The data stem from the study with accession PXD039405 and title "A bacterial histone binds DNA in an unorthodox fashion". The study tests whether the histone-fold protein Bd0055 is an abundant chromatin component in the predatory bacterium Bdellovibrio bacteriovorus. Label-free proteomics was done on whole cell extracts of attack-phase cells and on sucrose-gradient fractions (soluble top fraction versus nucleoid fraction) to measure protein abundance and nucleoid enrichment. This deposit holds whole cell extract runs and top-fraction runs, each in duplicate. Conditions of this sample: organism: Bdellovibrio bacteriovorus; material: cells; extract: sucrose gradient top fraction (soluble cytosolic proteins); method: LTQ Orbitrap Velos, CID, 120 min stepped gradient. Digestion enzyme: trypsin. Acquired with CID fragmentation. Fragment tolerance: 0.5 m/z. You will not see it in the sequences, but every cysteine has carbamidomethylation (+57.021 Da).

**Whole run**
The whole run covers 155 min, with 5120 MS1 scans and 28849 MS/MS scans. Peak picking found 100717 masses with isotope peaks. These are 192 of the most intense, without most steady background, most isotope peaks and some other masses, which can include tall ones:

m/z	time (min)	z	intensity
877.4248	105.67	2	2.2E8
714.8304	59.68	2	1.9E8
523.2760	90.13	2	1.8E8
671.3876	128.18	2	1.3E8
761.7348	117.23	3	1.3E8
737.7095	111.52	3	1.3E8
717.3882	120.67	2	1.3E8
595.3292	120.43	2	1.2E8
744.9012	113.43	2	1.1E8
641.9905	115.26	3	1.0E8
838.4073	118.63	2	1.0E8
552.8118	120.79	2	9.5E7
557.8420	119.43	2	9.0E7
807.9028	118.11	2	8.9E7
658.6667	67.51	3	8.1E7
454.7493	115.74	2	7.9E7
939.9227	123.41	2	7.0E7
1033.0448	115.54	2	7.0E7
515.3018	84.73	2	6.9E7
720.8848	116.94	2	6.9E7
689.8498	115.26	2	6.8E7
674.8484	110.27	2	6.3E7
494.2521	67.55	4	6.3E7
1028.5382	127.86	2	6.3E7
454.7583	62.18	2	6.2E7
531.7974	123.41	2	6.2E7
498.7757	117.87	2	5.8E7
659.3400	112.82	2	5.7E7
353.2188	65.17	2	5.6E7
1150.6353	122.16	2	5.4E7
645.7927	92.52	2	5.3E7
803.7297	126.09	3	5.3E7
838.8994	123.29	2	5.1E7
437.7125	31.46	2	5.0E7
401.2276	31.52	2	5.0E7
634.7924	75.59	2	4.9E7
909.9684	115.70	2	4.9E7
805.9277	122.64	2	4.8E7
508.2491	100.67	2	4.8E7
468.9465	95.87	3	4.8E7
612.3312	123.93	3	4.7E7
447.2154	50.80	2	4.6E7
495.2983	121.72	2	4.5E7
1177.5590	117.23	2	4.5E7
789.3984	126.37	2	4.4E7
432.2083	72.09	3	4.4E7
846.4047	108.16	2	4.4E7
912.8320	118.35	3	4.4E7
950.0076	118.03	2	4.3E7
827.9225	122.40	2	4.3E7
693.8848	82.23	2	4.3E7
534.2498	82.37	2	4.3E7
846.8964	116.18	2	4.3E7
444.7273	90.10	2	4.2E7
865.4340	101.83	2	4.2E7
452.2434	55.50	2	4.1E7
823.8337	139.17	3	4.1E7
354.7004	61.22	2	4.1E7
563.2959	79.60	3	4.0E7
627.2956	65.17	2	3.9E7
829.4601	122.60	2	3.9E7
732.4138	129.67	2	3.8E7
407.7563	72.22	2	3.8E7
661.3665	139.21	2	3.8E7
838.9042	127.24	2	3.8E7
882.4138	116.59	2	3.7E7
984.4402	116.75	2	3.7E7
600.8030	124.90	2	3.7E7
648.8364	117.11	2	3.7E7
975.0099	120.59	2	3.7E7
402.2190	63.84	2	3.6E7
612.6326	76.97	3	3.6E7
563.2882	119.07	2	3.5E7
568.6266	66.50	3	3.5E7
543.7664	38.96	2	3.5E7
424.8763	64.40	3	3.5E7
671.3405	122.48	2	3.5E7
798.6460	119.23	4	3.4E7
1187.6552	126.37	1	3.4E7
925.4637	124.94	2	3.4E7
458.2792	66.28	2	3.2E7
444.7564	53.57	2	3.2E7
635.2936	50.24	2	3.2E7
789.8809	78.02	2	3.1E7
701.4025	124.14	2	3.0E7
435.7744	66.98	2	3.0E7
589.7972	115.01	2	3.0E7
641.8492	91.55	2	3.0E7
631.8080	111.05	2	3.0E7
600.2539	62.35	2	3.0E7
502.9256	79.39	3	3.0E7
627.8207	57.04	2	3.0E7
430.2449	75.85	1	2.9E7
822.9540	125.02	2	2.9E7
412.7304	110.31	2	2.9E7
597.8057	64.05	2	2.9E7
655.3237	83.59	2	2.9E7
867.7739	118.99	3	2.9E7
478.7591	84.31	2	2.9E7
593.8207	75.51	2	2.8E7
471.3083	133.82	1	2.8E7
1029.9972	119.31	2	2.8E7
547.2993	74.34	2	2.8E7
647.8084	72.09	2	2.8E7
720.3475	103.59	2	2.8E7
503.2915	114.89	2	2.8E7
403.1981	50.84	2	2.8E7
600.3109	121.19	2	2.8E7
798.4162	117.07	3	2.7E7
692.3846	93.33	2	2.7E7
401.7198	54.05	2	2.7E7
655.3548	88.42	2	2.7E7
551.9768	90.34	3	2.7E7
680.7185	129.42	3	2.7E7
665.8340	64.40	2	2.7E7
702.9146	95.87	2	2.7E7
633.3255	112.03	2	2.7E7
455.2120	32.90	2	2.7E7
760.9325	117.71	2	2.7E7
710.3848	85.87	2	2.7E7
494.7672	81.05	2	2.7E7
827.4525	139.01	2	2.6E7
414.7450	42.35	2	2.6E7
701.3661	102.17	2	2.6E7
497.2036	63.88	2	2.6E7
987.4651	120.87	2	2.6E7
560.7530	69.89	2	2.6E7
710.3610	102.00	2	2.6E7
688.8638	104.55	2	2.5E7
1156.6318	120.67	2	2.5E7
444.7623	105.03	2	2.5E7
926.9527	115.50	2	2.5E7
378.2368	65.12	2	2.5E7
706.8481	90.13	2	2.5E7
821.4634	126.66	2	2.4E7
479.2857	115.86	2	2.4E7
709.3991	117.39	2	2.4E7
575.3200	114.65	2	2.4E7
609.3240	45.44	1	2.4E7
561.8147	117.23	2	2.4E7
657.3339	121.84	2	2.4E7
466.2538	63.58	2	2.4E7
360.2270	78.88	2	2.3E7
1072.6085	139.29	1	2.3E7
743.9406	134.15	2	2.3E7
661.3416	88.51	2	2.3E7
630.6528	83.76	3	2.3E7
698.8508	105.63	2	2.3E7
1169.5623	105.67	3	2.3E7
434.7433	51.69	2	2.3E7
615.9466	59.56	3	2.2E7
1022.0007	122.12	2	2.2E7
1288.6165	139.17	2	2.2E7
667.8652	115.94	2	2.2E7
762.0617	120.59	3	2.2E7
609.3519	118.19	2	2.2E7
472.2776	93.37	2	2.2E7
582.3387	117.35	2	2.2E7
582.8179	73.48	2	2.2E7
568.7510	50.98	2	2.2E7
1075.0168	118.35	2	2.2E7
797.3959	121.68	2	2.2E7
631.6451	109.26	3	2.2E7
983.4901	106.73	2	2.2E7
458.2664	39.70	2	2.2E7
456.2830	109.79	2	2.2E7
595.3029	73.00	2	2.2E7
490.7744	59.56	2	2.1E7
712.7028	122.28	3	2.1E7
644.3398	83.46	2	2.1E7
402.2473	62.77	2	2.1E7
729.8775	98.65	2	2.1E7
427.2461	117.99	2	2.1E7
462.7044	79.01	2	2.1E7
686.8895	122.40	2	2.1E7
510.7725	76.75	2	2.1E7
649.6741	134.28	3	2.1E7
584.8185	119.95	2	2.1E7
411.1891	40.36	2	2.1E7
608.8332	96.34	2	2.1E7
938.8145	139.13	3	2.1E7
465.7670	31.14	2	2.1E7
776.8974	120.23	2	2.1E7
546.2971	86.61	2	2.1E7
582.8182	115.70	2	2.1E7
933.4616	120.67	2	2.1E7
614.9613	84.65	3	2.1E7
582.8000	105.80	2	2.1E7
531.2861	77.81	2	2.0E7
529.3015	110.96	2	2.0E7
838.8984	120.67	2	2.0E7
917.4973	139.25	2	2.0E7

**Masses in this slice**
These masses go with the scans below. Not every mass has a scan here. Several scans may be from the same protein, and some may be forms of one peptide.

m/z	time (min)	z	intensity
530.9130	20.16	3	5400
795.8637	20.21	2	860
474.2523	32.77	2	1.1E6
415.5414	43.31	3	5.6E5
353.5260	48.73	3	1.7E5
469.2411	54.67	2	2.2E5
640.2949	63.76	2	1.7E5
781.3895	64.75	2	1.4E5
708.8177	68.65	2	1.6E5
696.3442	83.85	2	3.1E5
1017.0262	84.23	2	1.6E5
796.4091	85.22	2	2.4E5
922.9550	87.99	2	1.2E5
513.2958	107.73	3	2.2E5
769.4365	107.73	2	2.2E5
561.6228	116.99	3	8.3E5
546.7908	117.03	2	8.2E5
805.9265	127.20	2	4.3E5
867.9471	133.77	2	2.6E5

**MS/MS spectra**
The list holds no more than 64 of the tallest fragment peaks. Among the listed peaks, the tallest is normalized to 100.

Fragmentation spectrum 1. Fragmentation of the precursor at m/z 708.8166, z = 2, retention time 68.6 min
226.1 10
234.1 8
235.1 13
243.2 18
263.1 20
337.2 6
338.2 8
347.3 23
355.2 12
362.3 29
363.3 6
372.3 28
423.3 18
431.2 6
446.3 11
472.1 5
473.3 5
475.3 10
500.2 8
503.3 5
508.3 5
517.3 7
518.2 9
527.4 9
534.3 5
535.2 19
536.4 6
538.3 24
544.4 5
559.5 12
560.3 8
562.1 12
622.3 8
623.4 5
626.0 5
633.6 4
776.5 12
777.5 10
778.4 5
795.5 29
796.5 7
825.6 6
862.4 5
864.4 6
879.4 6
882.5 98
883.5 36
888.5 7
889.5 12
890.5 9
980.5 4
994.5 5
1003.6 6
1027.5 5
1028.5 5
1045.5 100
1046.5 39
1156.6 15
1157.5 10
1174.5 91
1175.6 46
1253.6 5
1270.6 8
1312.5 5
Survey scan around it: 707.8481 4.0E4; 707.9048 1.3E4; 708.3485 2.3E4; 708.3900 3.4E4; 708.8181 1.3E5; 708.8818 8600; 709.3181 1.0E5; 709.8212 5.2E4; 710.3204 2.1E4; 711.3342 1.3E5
Peak assignments:
- 226.1: b2-NH3
- 243.2: b2
- 355.2: b3-NH3
- 372.3: b3
- 423.3: y3
- 517.3: b4-H2O
- 518.2: b4-NH3
- 535.2: b4
- 536.4: b4 isotope
- 538.3: y4
- 622.3: b5
- 795.5: y6
- 796.5: y6 isotope
- 862.4: b7-NH3
- 864.4: y7-H2O
- 879.4: b7
- 882.5: y7
- 883.5: y7 isotope
- 994.5: b8
- 1027.5: y8-H2O
- 1028.5: y8-NH3
- 1045.5: y8
- 1046.5: y8 isotope
- 1156.6: y9-H2O
- 1174.5: y9
- 1175.6: y9 isotope
- 1253.6: b10-NH3
- 1270.6: b10
Peptide: NQEYSQEDYLK
Reliability: 99%

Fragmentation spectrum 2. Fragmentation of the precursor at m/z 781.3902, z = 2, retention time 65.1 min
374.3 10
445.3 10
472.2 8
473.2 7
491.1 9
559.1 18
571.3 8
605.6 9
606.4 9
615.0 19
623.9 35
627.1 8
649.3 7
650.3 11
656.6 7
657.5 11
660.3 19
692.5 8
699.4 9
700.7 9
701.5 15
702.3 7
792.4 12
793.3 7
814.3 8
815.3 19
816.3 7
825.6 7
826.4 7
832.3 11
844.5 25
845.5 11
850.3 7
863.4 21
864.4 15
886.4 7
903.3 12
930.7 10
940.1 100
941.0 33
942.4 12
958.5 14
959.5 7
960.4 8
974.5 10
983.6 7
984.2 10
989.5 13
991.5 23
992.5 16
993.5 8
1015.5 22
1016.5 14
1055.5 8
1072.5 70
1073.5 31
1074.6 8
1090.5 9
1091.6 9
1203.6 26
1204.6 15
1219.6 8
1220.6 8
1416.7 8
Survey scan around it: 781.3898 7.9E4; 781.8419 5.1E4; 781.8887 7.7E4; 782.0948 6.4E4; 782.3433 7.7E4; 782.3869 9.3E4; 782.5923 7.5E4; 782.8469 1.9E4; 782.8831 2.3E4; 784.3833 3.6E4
Peak assignments:
- 445.3: y4-NH3
- 472.2: b4
- 571.3: b5
- 699.4: b6
- 792.4: y7
- 793.3: y7 isotope
- 863.4: y8
- 864.4: y8 isotope
- 974.5: y9-NH3
- 991.5: y9
- 992.5: y9 isotope
- 1072.5: a10 or y10-H2O
- 1090.5: y10
- 1219.6: y11
Peptide: TLQEVQAENSDLSK
Reliability: 90%

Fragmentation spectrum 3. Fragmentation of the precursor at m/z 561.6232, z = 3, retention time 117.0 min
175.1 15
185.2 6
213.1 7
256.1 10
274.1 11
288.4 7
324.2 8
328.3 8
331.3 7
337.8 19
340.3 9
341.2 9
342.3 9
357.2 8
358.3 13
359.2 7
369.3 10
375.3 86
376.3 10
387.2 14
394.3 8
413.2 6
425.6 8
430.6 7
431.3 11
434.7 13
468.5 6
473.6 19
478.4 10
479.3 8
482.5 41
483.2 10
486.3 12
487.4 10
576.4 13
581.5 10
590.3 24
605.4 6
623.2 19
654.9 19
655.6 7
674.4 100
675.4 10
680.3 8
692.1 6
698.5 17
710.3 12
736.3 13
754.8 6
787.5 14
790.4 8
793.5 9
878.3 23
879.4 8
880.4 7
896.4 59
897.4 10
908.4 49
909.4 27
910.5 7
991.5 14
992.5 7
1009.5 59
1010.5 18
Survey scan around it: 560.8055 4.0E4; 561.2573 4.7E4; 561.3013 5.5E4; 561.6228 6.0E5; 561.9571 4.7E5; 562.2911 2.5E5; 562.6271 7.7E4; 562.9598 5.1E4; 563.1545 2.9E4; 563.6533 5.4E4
Peak assignments:
- 175.1: y1
- 337.8: y6(2+)
- 357.2: y3-H2O
- 375.3: y3
- 376.3: y3 isotope
- 394.3: y7(2+)
- 478.4: y8-H2O(2+)
- 486.3: y4-H2O
- 581.5: b10-H2O(2+)
- 590.3: b10(2+)
- 605.4: b5-H2O
- 623.2: b5
- 654.9: b11(2+)
- 674.4: y6
- 675.4: y6 isotope
- 698.5: b12(2+)
- 710.3: b6
- 754.8: b13(2+)
- 787.5: y7
- 896.4: b7
- 897.4: b7 isotope
- 991.5: b8-H2O
- 1009.5: b8
- 1010.5: b8 isotope
Peptide: EHENISWILGESLR
Reliability: 99%

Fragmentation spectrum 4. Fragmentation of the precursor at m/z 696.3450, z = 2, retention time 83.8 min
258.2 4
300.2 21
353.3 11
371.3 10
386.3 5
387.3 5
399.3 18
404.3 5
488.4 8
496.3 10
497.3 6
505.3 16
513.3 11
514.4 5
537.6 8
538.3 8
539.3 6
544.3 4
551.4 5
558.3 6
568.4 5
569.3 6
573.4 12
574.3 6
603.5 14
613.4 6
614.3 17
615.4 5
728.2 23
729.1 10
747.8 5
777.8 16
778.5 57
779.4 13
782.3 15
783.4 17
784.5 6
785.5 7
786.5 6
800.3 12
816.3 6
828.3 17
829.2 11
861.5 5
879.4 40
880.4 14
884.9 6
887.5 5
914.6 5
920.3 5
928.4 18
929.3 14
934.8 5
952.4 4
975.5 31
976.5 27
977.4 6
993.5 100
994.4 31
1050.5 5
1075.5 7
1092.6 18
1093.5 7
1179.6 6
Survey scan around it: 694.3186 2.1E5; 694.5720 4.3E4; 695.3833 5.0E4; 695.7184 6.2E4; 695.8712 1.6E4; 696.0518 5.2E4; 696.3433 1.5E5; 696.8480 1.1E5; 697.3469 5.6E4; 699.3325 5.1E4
Peak assignments:
- 258.2: y2-H2O
- 300.2: b3
- 371.3: a4
- 386.3: y3-H2O
- 399.3: b4
- 404.3: y3
- 496.3: b5-NH3
- 505.3: y4
- 513.3: b5
- 514.4: b5 isotope
- 603.5: y10(2+)
- 614.3: b6
- 615.4: b6 isotope
- 778.5: y6
- 779.4: y6 isotope
- 783.4: b7-NH3
- 784.5: b7-NH3 isotope
- 800.3: b7
- 861.5: y7-H2O
- 879.4: y7
- 880.4: y7 isotope
- 887.5: b8
- 975.5: y8-H2O
- 993.5: y8
- 994.4: y8 isotope
- 1075.5: y9-NH3
- 1092.6: y9
- 1093.5: y9 isotope
Peptide: ADLVNTWSTQEK
Reliability: 99%

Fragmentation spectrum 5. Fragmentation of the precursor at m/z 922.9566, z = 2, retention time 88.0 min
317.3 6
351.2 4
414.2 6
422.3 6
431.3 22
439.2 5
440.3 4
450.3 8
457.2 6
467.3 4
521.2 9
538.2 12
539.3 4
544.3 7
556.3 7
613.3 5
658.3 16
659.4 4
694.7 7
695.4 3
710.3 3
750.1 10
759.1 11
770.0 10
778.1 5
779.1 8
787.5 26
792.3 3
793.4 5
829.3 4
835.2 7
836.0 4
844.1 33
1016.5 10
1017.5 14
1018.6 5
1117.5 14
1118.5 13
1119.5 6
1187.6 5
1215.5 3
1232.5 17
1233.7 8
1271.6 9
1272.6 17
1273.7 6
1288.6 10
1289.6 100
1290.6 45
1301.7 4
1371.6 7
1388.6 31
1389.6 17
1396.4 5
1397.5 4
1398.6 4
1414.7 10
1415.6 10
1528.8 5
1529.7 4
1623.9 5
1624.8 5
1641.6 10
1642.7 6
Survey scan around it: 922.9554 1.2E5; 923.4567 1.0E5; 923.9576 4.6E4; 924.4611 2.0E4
Peak assignments:
- 317.3: y3
- 414.2: y4-NH3
- 431.3: y4
- 439.2: b5-H2O
- 457.2: b5
- 538.2: b6-H2O
- 544.3: y5
- 556.3: b6
- 613.3: b7
- 658.3: y6
- 659.4: y6 isotope
- 710.3: b8-NH3
- 787.5: y7
- 1016.5: y9
- 1117.5: y10
- 1271.6: y12-NH3
- 1272.6: a13
- 1288.6: y12
- 1623.9: b16-NH3
- 1624.8: b16-NH3 isotope
Peptide: ASIGQVGNTDNENINLGK picked at isotope +1
Reliability: 90%

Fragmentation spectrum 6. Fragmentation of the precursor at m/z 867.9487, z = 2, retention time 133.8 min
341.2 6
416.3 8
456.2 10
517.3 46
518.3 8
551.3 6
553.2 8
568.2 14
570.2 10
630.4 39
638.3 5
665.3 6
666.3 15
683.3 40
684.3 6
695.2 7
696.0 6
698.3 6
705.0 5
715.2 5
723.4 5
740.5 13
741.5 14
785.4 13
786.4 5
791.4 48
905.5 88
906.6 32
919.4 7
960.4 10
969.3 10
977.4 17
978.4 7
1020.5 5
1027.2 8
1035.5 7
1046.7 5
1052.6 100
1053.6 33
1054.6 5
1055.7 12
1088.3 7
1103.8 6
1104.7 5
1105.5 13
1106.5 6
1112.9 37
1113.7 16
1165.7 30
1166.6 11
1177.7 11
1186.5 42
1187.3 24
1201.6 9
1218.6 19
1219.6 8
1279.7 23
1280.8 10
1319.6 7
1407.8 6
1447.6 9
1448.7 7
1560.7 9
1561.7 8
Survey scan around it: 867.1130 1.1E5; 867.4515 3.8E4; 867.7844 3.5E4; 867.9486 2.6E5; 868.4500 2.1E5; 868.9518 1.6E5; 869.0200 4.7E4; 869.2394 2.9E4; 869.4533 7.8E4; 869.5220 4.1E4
Peak assignments:
- 416.3: y3
- 456.2: b4
- 517.3: y4
- 518.3: y4 isotope
- 553.2: b5-NH3
- 570.2: b5
- 630.4: y5
- 665.3: b6-H2O
- 666.3: b6-NH3
- 683.3: b6
- 684.3: b6 isotope
- 740.5: y6-H2O
- 741.5: y6-NH3
- 905.5: y7
- 906.6: y7 isotope
- 960.4: b8-NH3
- 977.4: b8
- 978.4: b8 isotope
- 1035.5: y8-NH3
- 1052.6: y8
- 1053.6: y8 isotope
- 1105.5: b9
- 1106.5: b9 isotope
- 1165.7: y9
- 1166.6: y9 isotope
- 1201.6: b10-NH3
- 1218.6: b10
- 1219.6: b10 isotope
- 1279.7: y10
- 1280.8: y10 isotope
- 1319.6: b11
- 1407.8: y11
- 1447.6: b12
- 1448.7: b12 isotope
- 1560.7: b13
- 1561.7: b13 isotope
Peptide: DPDQNLFFQITQLR
Reliability: 99%

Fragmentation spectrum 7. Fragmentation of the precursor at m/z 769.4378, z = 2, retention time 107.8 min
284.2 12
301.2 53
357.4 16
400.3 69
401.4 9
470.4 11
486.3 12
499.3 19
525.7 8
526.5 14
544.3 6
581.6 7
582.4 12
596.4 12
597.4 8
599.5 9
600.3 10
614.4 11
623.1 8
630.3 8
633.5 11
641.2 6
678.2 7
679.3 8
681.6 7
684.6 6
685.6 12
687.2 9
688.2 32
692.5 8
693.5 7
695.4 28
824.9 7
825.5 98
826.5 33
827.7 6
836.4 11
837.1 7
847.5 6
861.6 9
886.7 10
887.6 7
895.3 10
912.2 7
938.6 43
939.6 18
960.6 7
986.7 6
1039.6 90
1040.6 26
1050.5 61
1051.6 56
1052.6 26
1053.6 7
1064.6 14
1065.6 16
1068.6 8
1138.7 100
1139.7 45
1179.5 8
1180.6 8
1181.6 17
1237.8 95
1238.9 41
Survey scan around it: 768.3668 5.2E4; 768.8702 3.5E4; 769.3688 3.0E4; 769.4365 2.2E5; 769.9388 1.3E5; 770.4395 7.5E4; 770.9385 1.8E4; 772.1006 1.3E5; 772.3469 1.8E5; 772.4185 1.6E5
Peak assignments:
- 301.2: b2
- 357.4: y3
- 400.3: b3
- 401.4: b3 isotope
- 470.4: y4
- 499.3: b4
- 582.4: b5-H2O or y5-NH3
- 599.5: y5
- 600.3: b5
- 688.2: y12(2+)
- 695.4: b6-H2O
- 825.5: y7
- 826.5: y7 isotope
- 938.6: y8
- 1039.6: y9
- 1040.6: y9 isotope
- 1050.5: b9-H2O
- 1068.6: b9
- 1138.7: y10
- 1139.7: y10 isotope
- 1181.6: b10
- 1237.8: y11
- 1238.9: y11 isotope
Peptide: YHVVTLPEELPLK
Reliability: 99%

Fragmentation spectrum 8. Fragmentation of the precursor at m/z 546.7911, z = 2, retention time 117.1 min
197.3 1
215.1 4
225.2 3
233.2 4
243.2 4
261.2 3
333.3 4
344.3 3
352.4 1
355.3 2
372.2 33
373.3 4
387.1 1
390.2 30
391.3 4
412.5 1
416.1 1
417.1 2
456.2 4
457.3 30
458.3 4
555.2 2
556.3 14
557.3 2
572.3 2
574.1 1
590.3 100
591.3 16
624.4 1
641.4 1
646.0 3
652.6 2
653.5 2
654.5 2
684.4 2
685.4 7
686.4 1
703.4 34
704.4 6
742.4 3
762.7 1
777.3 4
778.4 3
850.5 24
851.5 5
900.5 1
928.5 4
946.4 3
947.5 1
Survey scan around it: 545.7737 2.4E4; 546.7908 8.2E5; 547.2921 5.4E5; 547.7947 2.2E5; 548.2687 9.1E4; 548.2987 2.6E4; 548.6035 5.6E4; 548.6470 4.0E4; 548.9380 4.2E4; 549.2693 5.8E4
Peak assignments:
- 215.1: a2
- 225.2: b2-H2O
- 243.2: b2
- 333.3: y2
- 372.2: b3-H2O or y3-H2O
- 390.2: y3 or b3
- 556.3: b5-H2O
- 557.3: b5-H2O isotope
- 572.3: y5-H2O
- 590.3: y5
- 591.3: y5 isotope
- 703.4: y6
- 704.4: y6 isotope
- 742.4: b7-H2O
- 850.5: y7
- 851.5: y7 isotope
- 928.5: b8-H2O
- 946.4: b8
- 947.5: b8 isotope
Peptide: ELFLAEGWK
Reliability: 99%

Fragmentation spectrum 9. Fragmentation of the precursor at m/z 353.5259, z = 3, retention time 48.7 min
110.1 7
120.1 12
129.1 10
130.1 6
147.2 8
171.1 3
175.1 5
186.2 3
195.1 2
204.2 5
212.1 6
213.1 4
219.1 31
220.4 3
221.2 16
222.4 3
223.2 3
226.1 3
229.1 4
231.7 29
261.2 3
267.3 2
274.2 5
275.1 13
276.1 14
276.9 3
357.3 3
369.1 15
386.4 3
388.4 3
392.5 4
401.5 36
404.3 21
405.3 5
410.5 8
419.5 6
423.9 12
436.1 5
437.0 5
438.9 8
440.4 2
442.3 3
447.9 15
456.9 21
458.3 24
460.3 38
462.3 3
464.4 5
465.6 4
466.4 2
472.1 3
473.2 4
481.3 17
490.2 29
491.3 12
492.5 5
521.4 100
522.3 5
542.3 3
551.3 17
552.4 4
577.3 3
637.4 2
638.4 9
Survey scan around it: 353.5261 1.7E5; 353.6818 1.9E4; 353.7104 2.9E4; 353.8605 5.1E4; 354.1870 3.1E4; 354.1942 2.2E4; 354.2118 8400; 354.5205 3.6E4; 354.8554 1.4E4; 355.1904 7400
Peak assignments:
- 110.1: H immonium
- 120.1: F immonium
- 129.1: y1-H2O
- 147.2: y1
- 204.2: y2
- 276.1: y5(2+)
- 401.5: y7(2+)
- 404.3: y4
- 405.3: y4 isotope
- 447.9: b8-H2O(2+)
- 456.9: b8(2+) or y8-H2O(2+)
- 490.2: b4-H2O
- 491.3: b4-H2O isotope
- 551.3: y5
- 552.4: y5 isotope
Peptide: QEIHFVTGK
Reliability: 80%

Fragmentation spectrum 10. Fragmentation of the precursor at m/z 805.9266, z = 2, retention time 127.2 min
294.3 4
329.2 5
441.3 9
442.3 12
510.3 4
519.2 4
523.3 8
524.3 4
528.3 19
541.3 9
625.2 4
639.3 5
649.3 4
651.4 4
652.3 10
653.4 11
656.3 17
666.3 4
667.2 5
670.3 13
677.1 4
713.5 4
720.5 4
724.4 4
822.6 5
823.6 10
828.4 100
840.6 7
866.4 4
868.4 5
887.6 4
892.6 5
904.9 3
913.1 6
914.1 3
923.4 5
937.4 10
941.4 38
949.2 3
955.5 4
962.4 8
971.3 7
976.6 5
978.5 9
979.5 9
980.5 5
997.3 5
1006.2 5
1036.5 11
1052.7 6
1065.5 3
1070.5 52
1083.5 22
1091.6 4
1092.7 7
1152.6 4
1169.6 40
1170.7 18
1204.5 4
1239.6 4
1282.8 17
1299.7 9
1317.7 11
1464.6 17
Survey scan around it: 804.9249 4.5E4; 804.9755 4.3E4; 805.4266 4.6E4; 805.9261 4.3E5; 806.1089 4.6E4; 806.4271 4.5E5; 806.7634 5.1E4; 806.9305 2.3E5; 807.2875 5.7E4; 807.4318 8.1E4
Peak assignments:
- 294.3: y2
- 329.2: b3
- 441.3: y3
- 442.3: b4
- 510.3: y4-H2O
- 523.3: b5-H2O
- 528.3: y4
- 541.3: b5
- 639.3: y5-NH3
- 652.3: b6-H2O
- 653.4: b6-NH3
- 656.3: y5
- 670.3: b6
- 822.6: b8-H2O
- 823.6: b8-NH3
- 828.4: y7
- 840.6: b8
- 923.4: y8-H2O
- 937.4: b9-H2O
- 941.4: y8
- 955.5: b9
- 1065.5: b10-H2O
- 1070.5: y9
- 1083.5: b10
- 1169.6: y10
- 1282.8: y11
- 1299.7: b12-H2O
- 1317.7: b12
- 1464.6: b13
Peptide: NTLLVELGDQSFFK
Reliability: 99%

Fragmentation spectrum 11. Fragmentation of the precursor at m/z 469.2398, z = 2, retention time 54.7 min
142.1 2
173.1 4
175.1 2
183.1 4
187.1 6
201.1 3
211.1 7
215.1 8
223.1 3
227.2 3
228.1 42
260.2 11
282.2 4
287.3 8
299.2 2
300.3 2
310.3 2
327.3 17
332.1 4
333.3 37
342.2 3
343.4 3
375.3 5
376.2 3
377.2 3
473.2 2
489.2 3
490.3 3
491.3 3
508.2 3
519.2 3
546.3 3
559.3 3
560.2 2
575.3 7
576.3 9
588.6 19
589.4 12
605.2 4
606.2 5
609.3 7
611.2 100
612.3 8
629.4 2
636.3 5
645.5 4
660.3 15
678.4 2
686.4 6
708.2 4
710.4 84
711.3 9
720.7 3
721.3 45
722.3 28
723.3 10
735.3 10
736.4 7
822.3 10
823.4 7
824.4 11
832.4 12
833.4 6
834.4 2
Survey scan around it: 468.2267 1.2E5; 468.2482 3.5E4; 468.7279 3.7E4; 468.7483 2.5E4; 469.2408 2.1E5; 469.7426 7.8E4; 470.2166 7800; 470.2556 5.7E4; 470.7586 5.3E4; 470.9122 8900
Peak assignments:
- 175.1: y1
- 211.1: b2-NH3
- 228.1: b2
- 299.2: a3
- 310.3: b3-NH3
- 327.3: b3
- 333.3: y3
- 473.2: b4-NH3
- 490.3: b4
- 605.2: b5
- 611.2: y5
- 612.3: y5 isotope
- 710.4: y6
- 711.3: y6 isotope
- 735.3: a7
- 824.4: y7
Peptide: LNVYDGTR
Reliability: 99%

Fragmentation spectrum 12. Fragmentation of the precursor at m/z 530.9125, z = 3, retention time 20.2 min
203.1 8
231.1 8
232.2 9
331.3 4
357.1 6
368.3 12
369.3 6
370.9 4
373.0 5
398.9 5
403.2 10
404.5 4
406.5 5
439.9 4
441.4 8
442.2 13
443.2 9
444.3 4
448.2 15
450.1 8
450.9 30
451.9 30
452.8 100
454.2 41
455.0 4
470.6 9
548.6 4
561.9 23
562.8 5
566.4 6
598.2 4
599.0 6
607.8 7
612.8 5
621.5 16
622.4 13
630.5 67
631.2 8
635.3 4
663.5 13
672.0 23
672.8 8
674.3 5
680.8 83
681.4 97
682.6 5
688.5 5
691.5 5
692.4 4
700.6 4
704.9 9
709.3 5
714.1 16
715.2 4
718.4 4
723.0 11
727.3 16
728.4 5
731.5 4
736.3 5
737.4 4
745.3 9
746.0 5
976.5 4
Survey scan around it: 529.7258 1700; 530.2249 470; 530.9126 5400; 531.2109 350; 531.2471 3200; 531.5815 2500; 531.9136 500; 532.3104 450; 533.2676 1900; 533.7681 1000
Peak assignments:
- 203.1: a2
- 231.1: b2
- 368.3: y6(2+)
- 454.2: y11(3+)
- 561.9: y9(2+)
- 598.2: b5
- 621.5: y10-H2O(2+) or b10(2+)
- 630.5: y10(2+)
- 663.5: b11-H2O(2+)
- 672.0: y11-H2O(2+) or b11(2+)
- 680.8: y11(2+)
- 709.3: b6-H2O
- 714.1: b12-H2O(2+)
- 723.0: b12(2+)
- 727.3: b6
- 728.4: b6 isotope
- 745.3: y12(2+)
Peptide: TETHEEERTETTK
Reliability: 99%

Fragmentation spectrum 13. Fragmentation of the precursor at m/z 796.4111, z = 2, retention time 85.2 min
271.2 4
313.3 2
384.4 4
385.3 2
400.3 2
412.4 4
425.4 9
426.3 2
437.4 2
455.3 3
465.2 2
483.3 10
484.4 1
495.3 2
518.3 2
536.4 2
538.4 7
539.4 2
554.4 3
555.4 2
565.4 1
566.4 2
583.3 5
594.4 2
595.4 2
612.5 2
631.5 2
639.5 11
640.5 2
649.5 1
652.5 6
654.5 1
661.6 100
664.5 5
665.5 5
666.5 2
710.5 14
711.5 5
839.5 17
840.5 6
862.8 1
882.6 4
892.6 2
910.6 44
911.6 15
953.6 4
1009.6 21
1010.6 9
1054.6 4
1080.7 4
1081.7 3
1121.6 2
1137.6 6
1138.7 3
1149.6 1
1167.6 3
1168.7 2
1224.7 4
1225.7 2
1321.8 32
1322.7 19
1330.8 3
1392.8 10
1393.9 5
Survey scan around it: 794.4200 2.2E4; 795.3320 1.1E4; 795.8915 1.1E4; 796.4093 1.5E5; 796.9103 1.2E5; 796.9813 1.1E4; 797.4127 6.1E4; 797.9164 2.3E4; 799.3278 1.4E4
Peak assignments:
- 271.2: b3
- 425.4: y3
- 426.3: y3 isotope
- 455.3: b5
- 538.4: y4
- 539.4: y4 isotope
- 583.3: b7
- 639.5: y5
- 640.5: y5 isotope
- 652.5: y13-H2O(2+)
- 661.6: y13(2+)
- 664.5: b8-H2O
- 665.5: b8-NH3
- 666.5: b8-NH3 isotope
- 710.5: y6
- 711.5: y6 isotope
- 839.5: y7
- 840.5: y7 isotope
- 882.6: b10
- 892.6: y8-H2O
- 910.6: y8
- 911.6: y8 isotope
- 953.6: b11
- 1009.6: y9
- 1010.6: y9 isotope
- 1054.6: b12
- 1080.7: y10
- 1081.7: y10 isotope
- 1137.6: y11
- 1138.7: y11 isotope
- 1167.6: b13
- 1168.7: b13 isotope
- 1224.7: y12
- 1225.7: y12 isotope
- 1321.8: y13
- 1322.7: y13 isotope
- 1330.8: b14
- 1392.8: y14
- 1393.9: y14 isotope
Peptide: AQAPSGAVAEATLYSR
Reliability: 99%

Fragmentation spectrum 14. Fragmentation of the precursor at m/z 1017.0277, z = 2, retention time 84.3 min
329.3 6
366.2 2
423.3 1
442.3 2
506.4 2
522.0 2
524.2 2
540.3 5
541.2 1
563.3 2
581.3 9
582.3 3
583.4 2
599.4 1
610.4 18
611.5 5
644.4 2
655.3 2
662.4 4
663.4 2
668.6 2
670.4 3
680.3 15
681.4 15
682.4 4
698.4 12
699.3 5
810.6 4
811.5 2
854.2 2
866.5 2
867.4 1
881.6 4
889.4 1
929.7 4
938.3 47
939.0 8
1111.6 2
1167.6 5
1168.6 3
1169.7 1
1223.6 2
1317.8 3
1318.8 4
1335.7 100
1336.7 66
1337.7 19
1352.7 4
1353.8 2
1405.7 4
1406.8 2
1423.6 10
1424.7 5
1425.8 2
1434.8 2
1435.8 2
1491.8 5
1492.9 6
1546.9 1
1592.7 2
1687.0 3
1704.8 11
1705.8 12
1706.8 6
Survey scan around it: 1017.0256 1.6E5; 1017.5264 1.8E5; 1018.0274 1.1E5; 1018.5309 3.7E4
Peak assignments:
- 329.3: y3
- 366.2: b5-H2O
- 442.3: y4
- 524.2: b7-H2O
- 581.3: b8-H2O
- 582.3: b8-H2O isotope
- 610.4: y6
- 611.5: y6 isotope
- 668.6: y14(2+)
- 670.4: a9
- 680.3: b9-H2O
- 681.4: y7
- 682.4: y7 isotope
- 698.4: b9
- 699.3: b9 isotope
- 810.6: y8
- 866.5: b11
- 881.6: y9
- 938.3: y21(2+)
- 1167.6: y12
- 1168.6: y12 isotope
- 1223.6: b15
- 1317.8: y14-H2O
- 1318.8: y14-NH3
- 1335.7: y14
- 1336.7: y14 isotope
- 1352.7: b16
- 1353.8: b16 isotope
- 1405.7: b17-H2O
- 1423.6: b17
- 1424.7: b17 isotope
- 1491.8: y16
- 1704.8: b20
- 1705.8: b20 isotope
Peptide: SAPAGSAGVPAGTQAEAPALPGR
Reliability: 99%

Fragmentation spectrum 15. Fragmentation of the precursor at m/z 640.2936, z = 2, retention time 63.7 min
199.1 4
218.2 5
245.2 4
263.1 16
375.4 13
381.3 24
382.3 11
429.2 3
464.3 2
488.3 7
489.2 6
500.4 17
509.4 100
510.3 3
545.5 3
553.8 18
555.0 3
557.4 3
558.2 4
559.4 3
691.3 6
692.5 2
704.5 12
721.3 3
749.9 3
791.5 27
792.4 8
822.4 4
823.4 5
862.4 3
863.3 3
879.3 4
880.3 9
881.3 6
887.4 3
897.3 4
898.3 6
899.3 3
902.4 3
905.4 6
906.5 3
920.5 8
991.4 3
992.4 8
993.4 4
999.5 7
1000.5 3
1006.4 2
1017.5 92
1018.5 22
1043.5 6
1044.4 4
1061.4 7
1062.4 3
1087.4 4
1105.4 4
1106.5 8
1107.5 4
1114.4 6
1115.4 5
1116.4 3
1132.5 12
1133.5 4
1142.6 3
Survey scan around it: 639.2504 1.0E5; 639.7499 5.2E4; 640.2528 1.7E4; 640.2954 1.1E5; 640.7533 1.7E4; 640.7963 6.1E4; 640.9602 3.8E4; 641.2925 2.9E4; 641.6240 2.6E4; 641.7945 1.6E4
Peak assignments:
- 245.2: b2-H2O
- 263.1: b2
- 375.4: y3
- 488.3: y4
- 489.2: b4
- 500.4: y9-H2O(2+)
- 509.4: y9(2+)
- 558.2: b5-H2O
- 691.3: b6
- 692.5: b6 isotope
- 704.5: y6
- 791.5: y7
- 887.4: b8-H2O
- 902.4: y8-H2O
- 905.4: b8
- 906.5: b8 isotope
- 920.5: y8
- 999.5: y9-H2O
- 1006.4: b9
- 1017.5: y9
- 1018.5: y9 isotope
- 1087.4: b10-H2O
- 1105.4: b10
- 1132.5: y10
- 1133.5: y10 isotope
Peptide: M[+15.9949]DPESDTLTVR
Reliability: 99%

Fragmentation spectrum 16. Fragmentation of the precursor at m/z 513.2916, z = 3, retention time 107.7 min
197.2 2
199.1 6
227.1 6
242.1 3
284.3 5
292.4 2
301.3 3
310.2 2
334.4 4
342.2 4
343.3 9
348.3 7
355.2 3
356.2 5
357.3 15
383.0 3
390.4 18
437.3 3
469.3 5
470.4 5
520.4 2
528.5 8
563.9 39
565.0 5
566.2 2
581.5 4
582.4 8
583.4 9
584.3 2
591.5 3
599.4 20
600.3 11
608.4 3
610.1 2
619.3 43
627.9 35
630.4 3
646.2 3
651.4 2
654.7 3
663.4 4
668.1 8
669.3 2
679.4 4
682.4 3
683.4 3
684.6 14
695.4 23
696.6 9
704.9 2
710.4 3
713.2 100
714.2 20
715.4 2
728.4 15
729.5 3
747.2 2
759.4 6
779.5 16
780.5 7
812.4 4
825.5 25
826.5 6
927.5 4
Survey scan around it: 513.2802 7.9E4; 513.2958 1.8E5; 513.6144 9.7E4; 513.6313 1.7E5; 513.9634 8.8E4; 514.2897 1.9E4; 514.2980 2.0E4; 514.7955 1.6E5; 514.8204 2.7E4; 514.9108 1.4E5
Peak assignments:
- 242.1: y2-H2O
- 357.3: y3 or b6(2+)
- 520.4: y9(2+)
- 599.4: y5
- 619.3: y11(2+)
- 695.4: b6-H2O
- 713.2: b6
- 714.2: b6 isotope
- 728.4: y6
- 729.5: y6 isotope
- 825.5: y7
- 826.5: y7 isotope
Peptide: YHVVTLPEELPLK
Reliability: 99%

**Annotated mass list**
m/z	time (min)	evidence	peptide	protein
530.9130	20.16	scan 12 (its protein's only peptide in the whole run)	TETHEEERTETTK	Uncharacterized protein (Q6MM95) (rests on one peptide)
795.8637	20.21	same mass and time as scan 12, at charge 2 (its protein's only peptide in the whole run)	TETHEEERTETTK	Uncharacterized protein (Q6MM95) (rests on one peptide)
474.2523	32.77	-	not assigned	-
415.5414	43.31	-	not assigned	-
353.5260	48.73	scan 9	QEIHFVTGK (uncertain)	arsenite-transporting ATPase (Q6MH02), if the peptide is right
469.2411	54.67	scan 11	LNVYDGTR	cti
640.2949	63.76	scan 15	M[+15.9949]DPESDTLTVR	cti
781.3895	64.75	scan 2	TLQEVQAENSDLSK	arsenite-transporting ATPase (Q6MH02)
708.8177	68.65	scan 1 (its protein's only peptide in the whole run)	NQEYSQEDYLK	bcsA (rests on one peptide)
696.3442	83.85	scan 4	ADLVNTWSTQEK	Outer membrane protein beta-barrel domain-containing protein (Q6MMZ4)
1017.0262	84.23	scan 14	SAPAGSAGVPAGTQAEAPALPGR	cti
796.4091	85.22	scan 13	AQAPSGAVAEATLYSR	cti
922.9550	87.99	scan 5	ASIGQVGNTDNENINLGK picked at isotope +1	rplB
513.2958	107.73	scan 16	YHVVTLPEELPLK	arsenite-transporting ATPase (Q6MH02)
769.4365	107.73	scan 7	YHVVTLPEELPLK	arsenite-transporting ATPase (Q6MH02)
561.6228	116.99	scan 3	EHENISWILGESLR	cti
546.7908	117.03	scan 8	ELFLAEGWK	cti
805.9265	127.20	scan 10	NTLLVELGDQSFFK	arsenite-transporting ATPase (Q6MH02)
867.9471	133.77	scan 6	DPDQNLFFQITQLR	cti

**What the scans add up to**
- Scans 2, 7, 10 and 16: 3 peptides of arsenite-transporting ATPase (Bd3763, Q6MH02). These scans cover residues 50-63, 199-211 and 244-257 of its 306 residues. Scan 9 may belong here too.
- Scans 3, 6, 8, 11, 13, 14 and 15: 7 peptides of Cis/trans isomerase (cti, Q6MMH8). These scans cover residues 19-57, 95-102, 133-146, 329-337 and 694-718 of its 799 residues.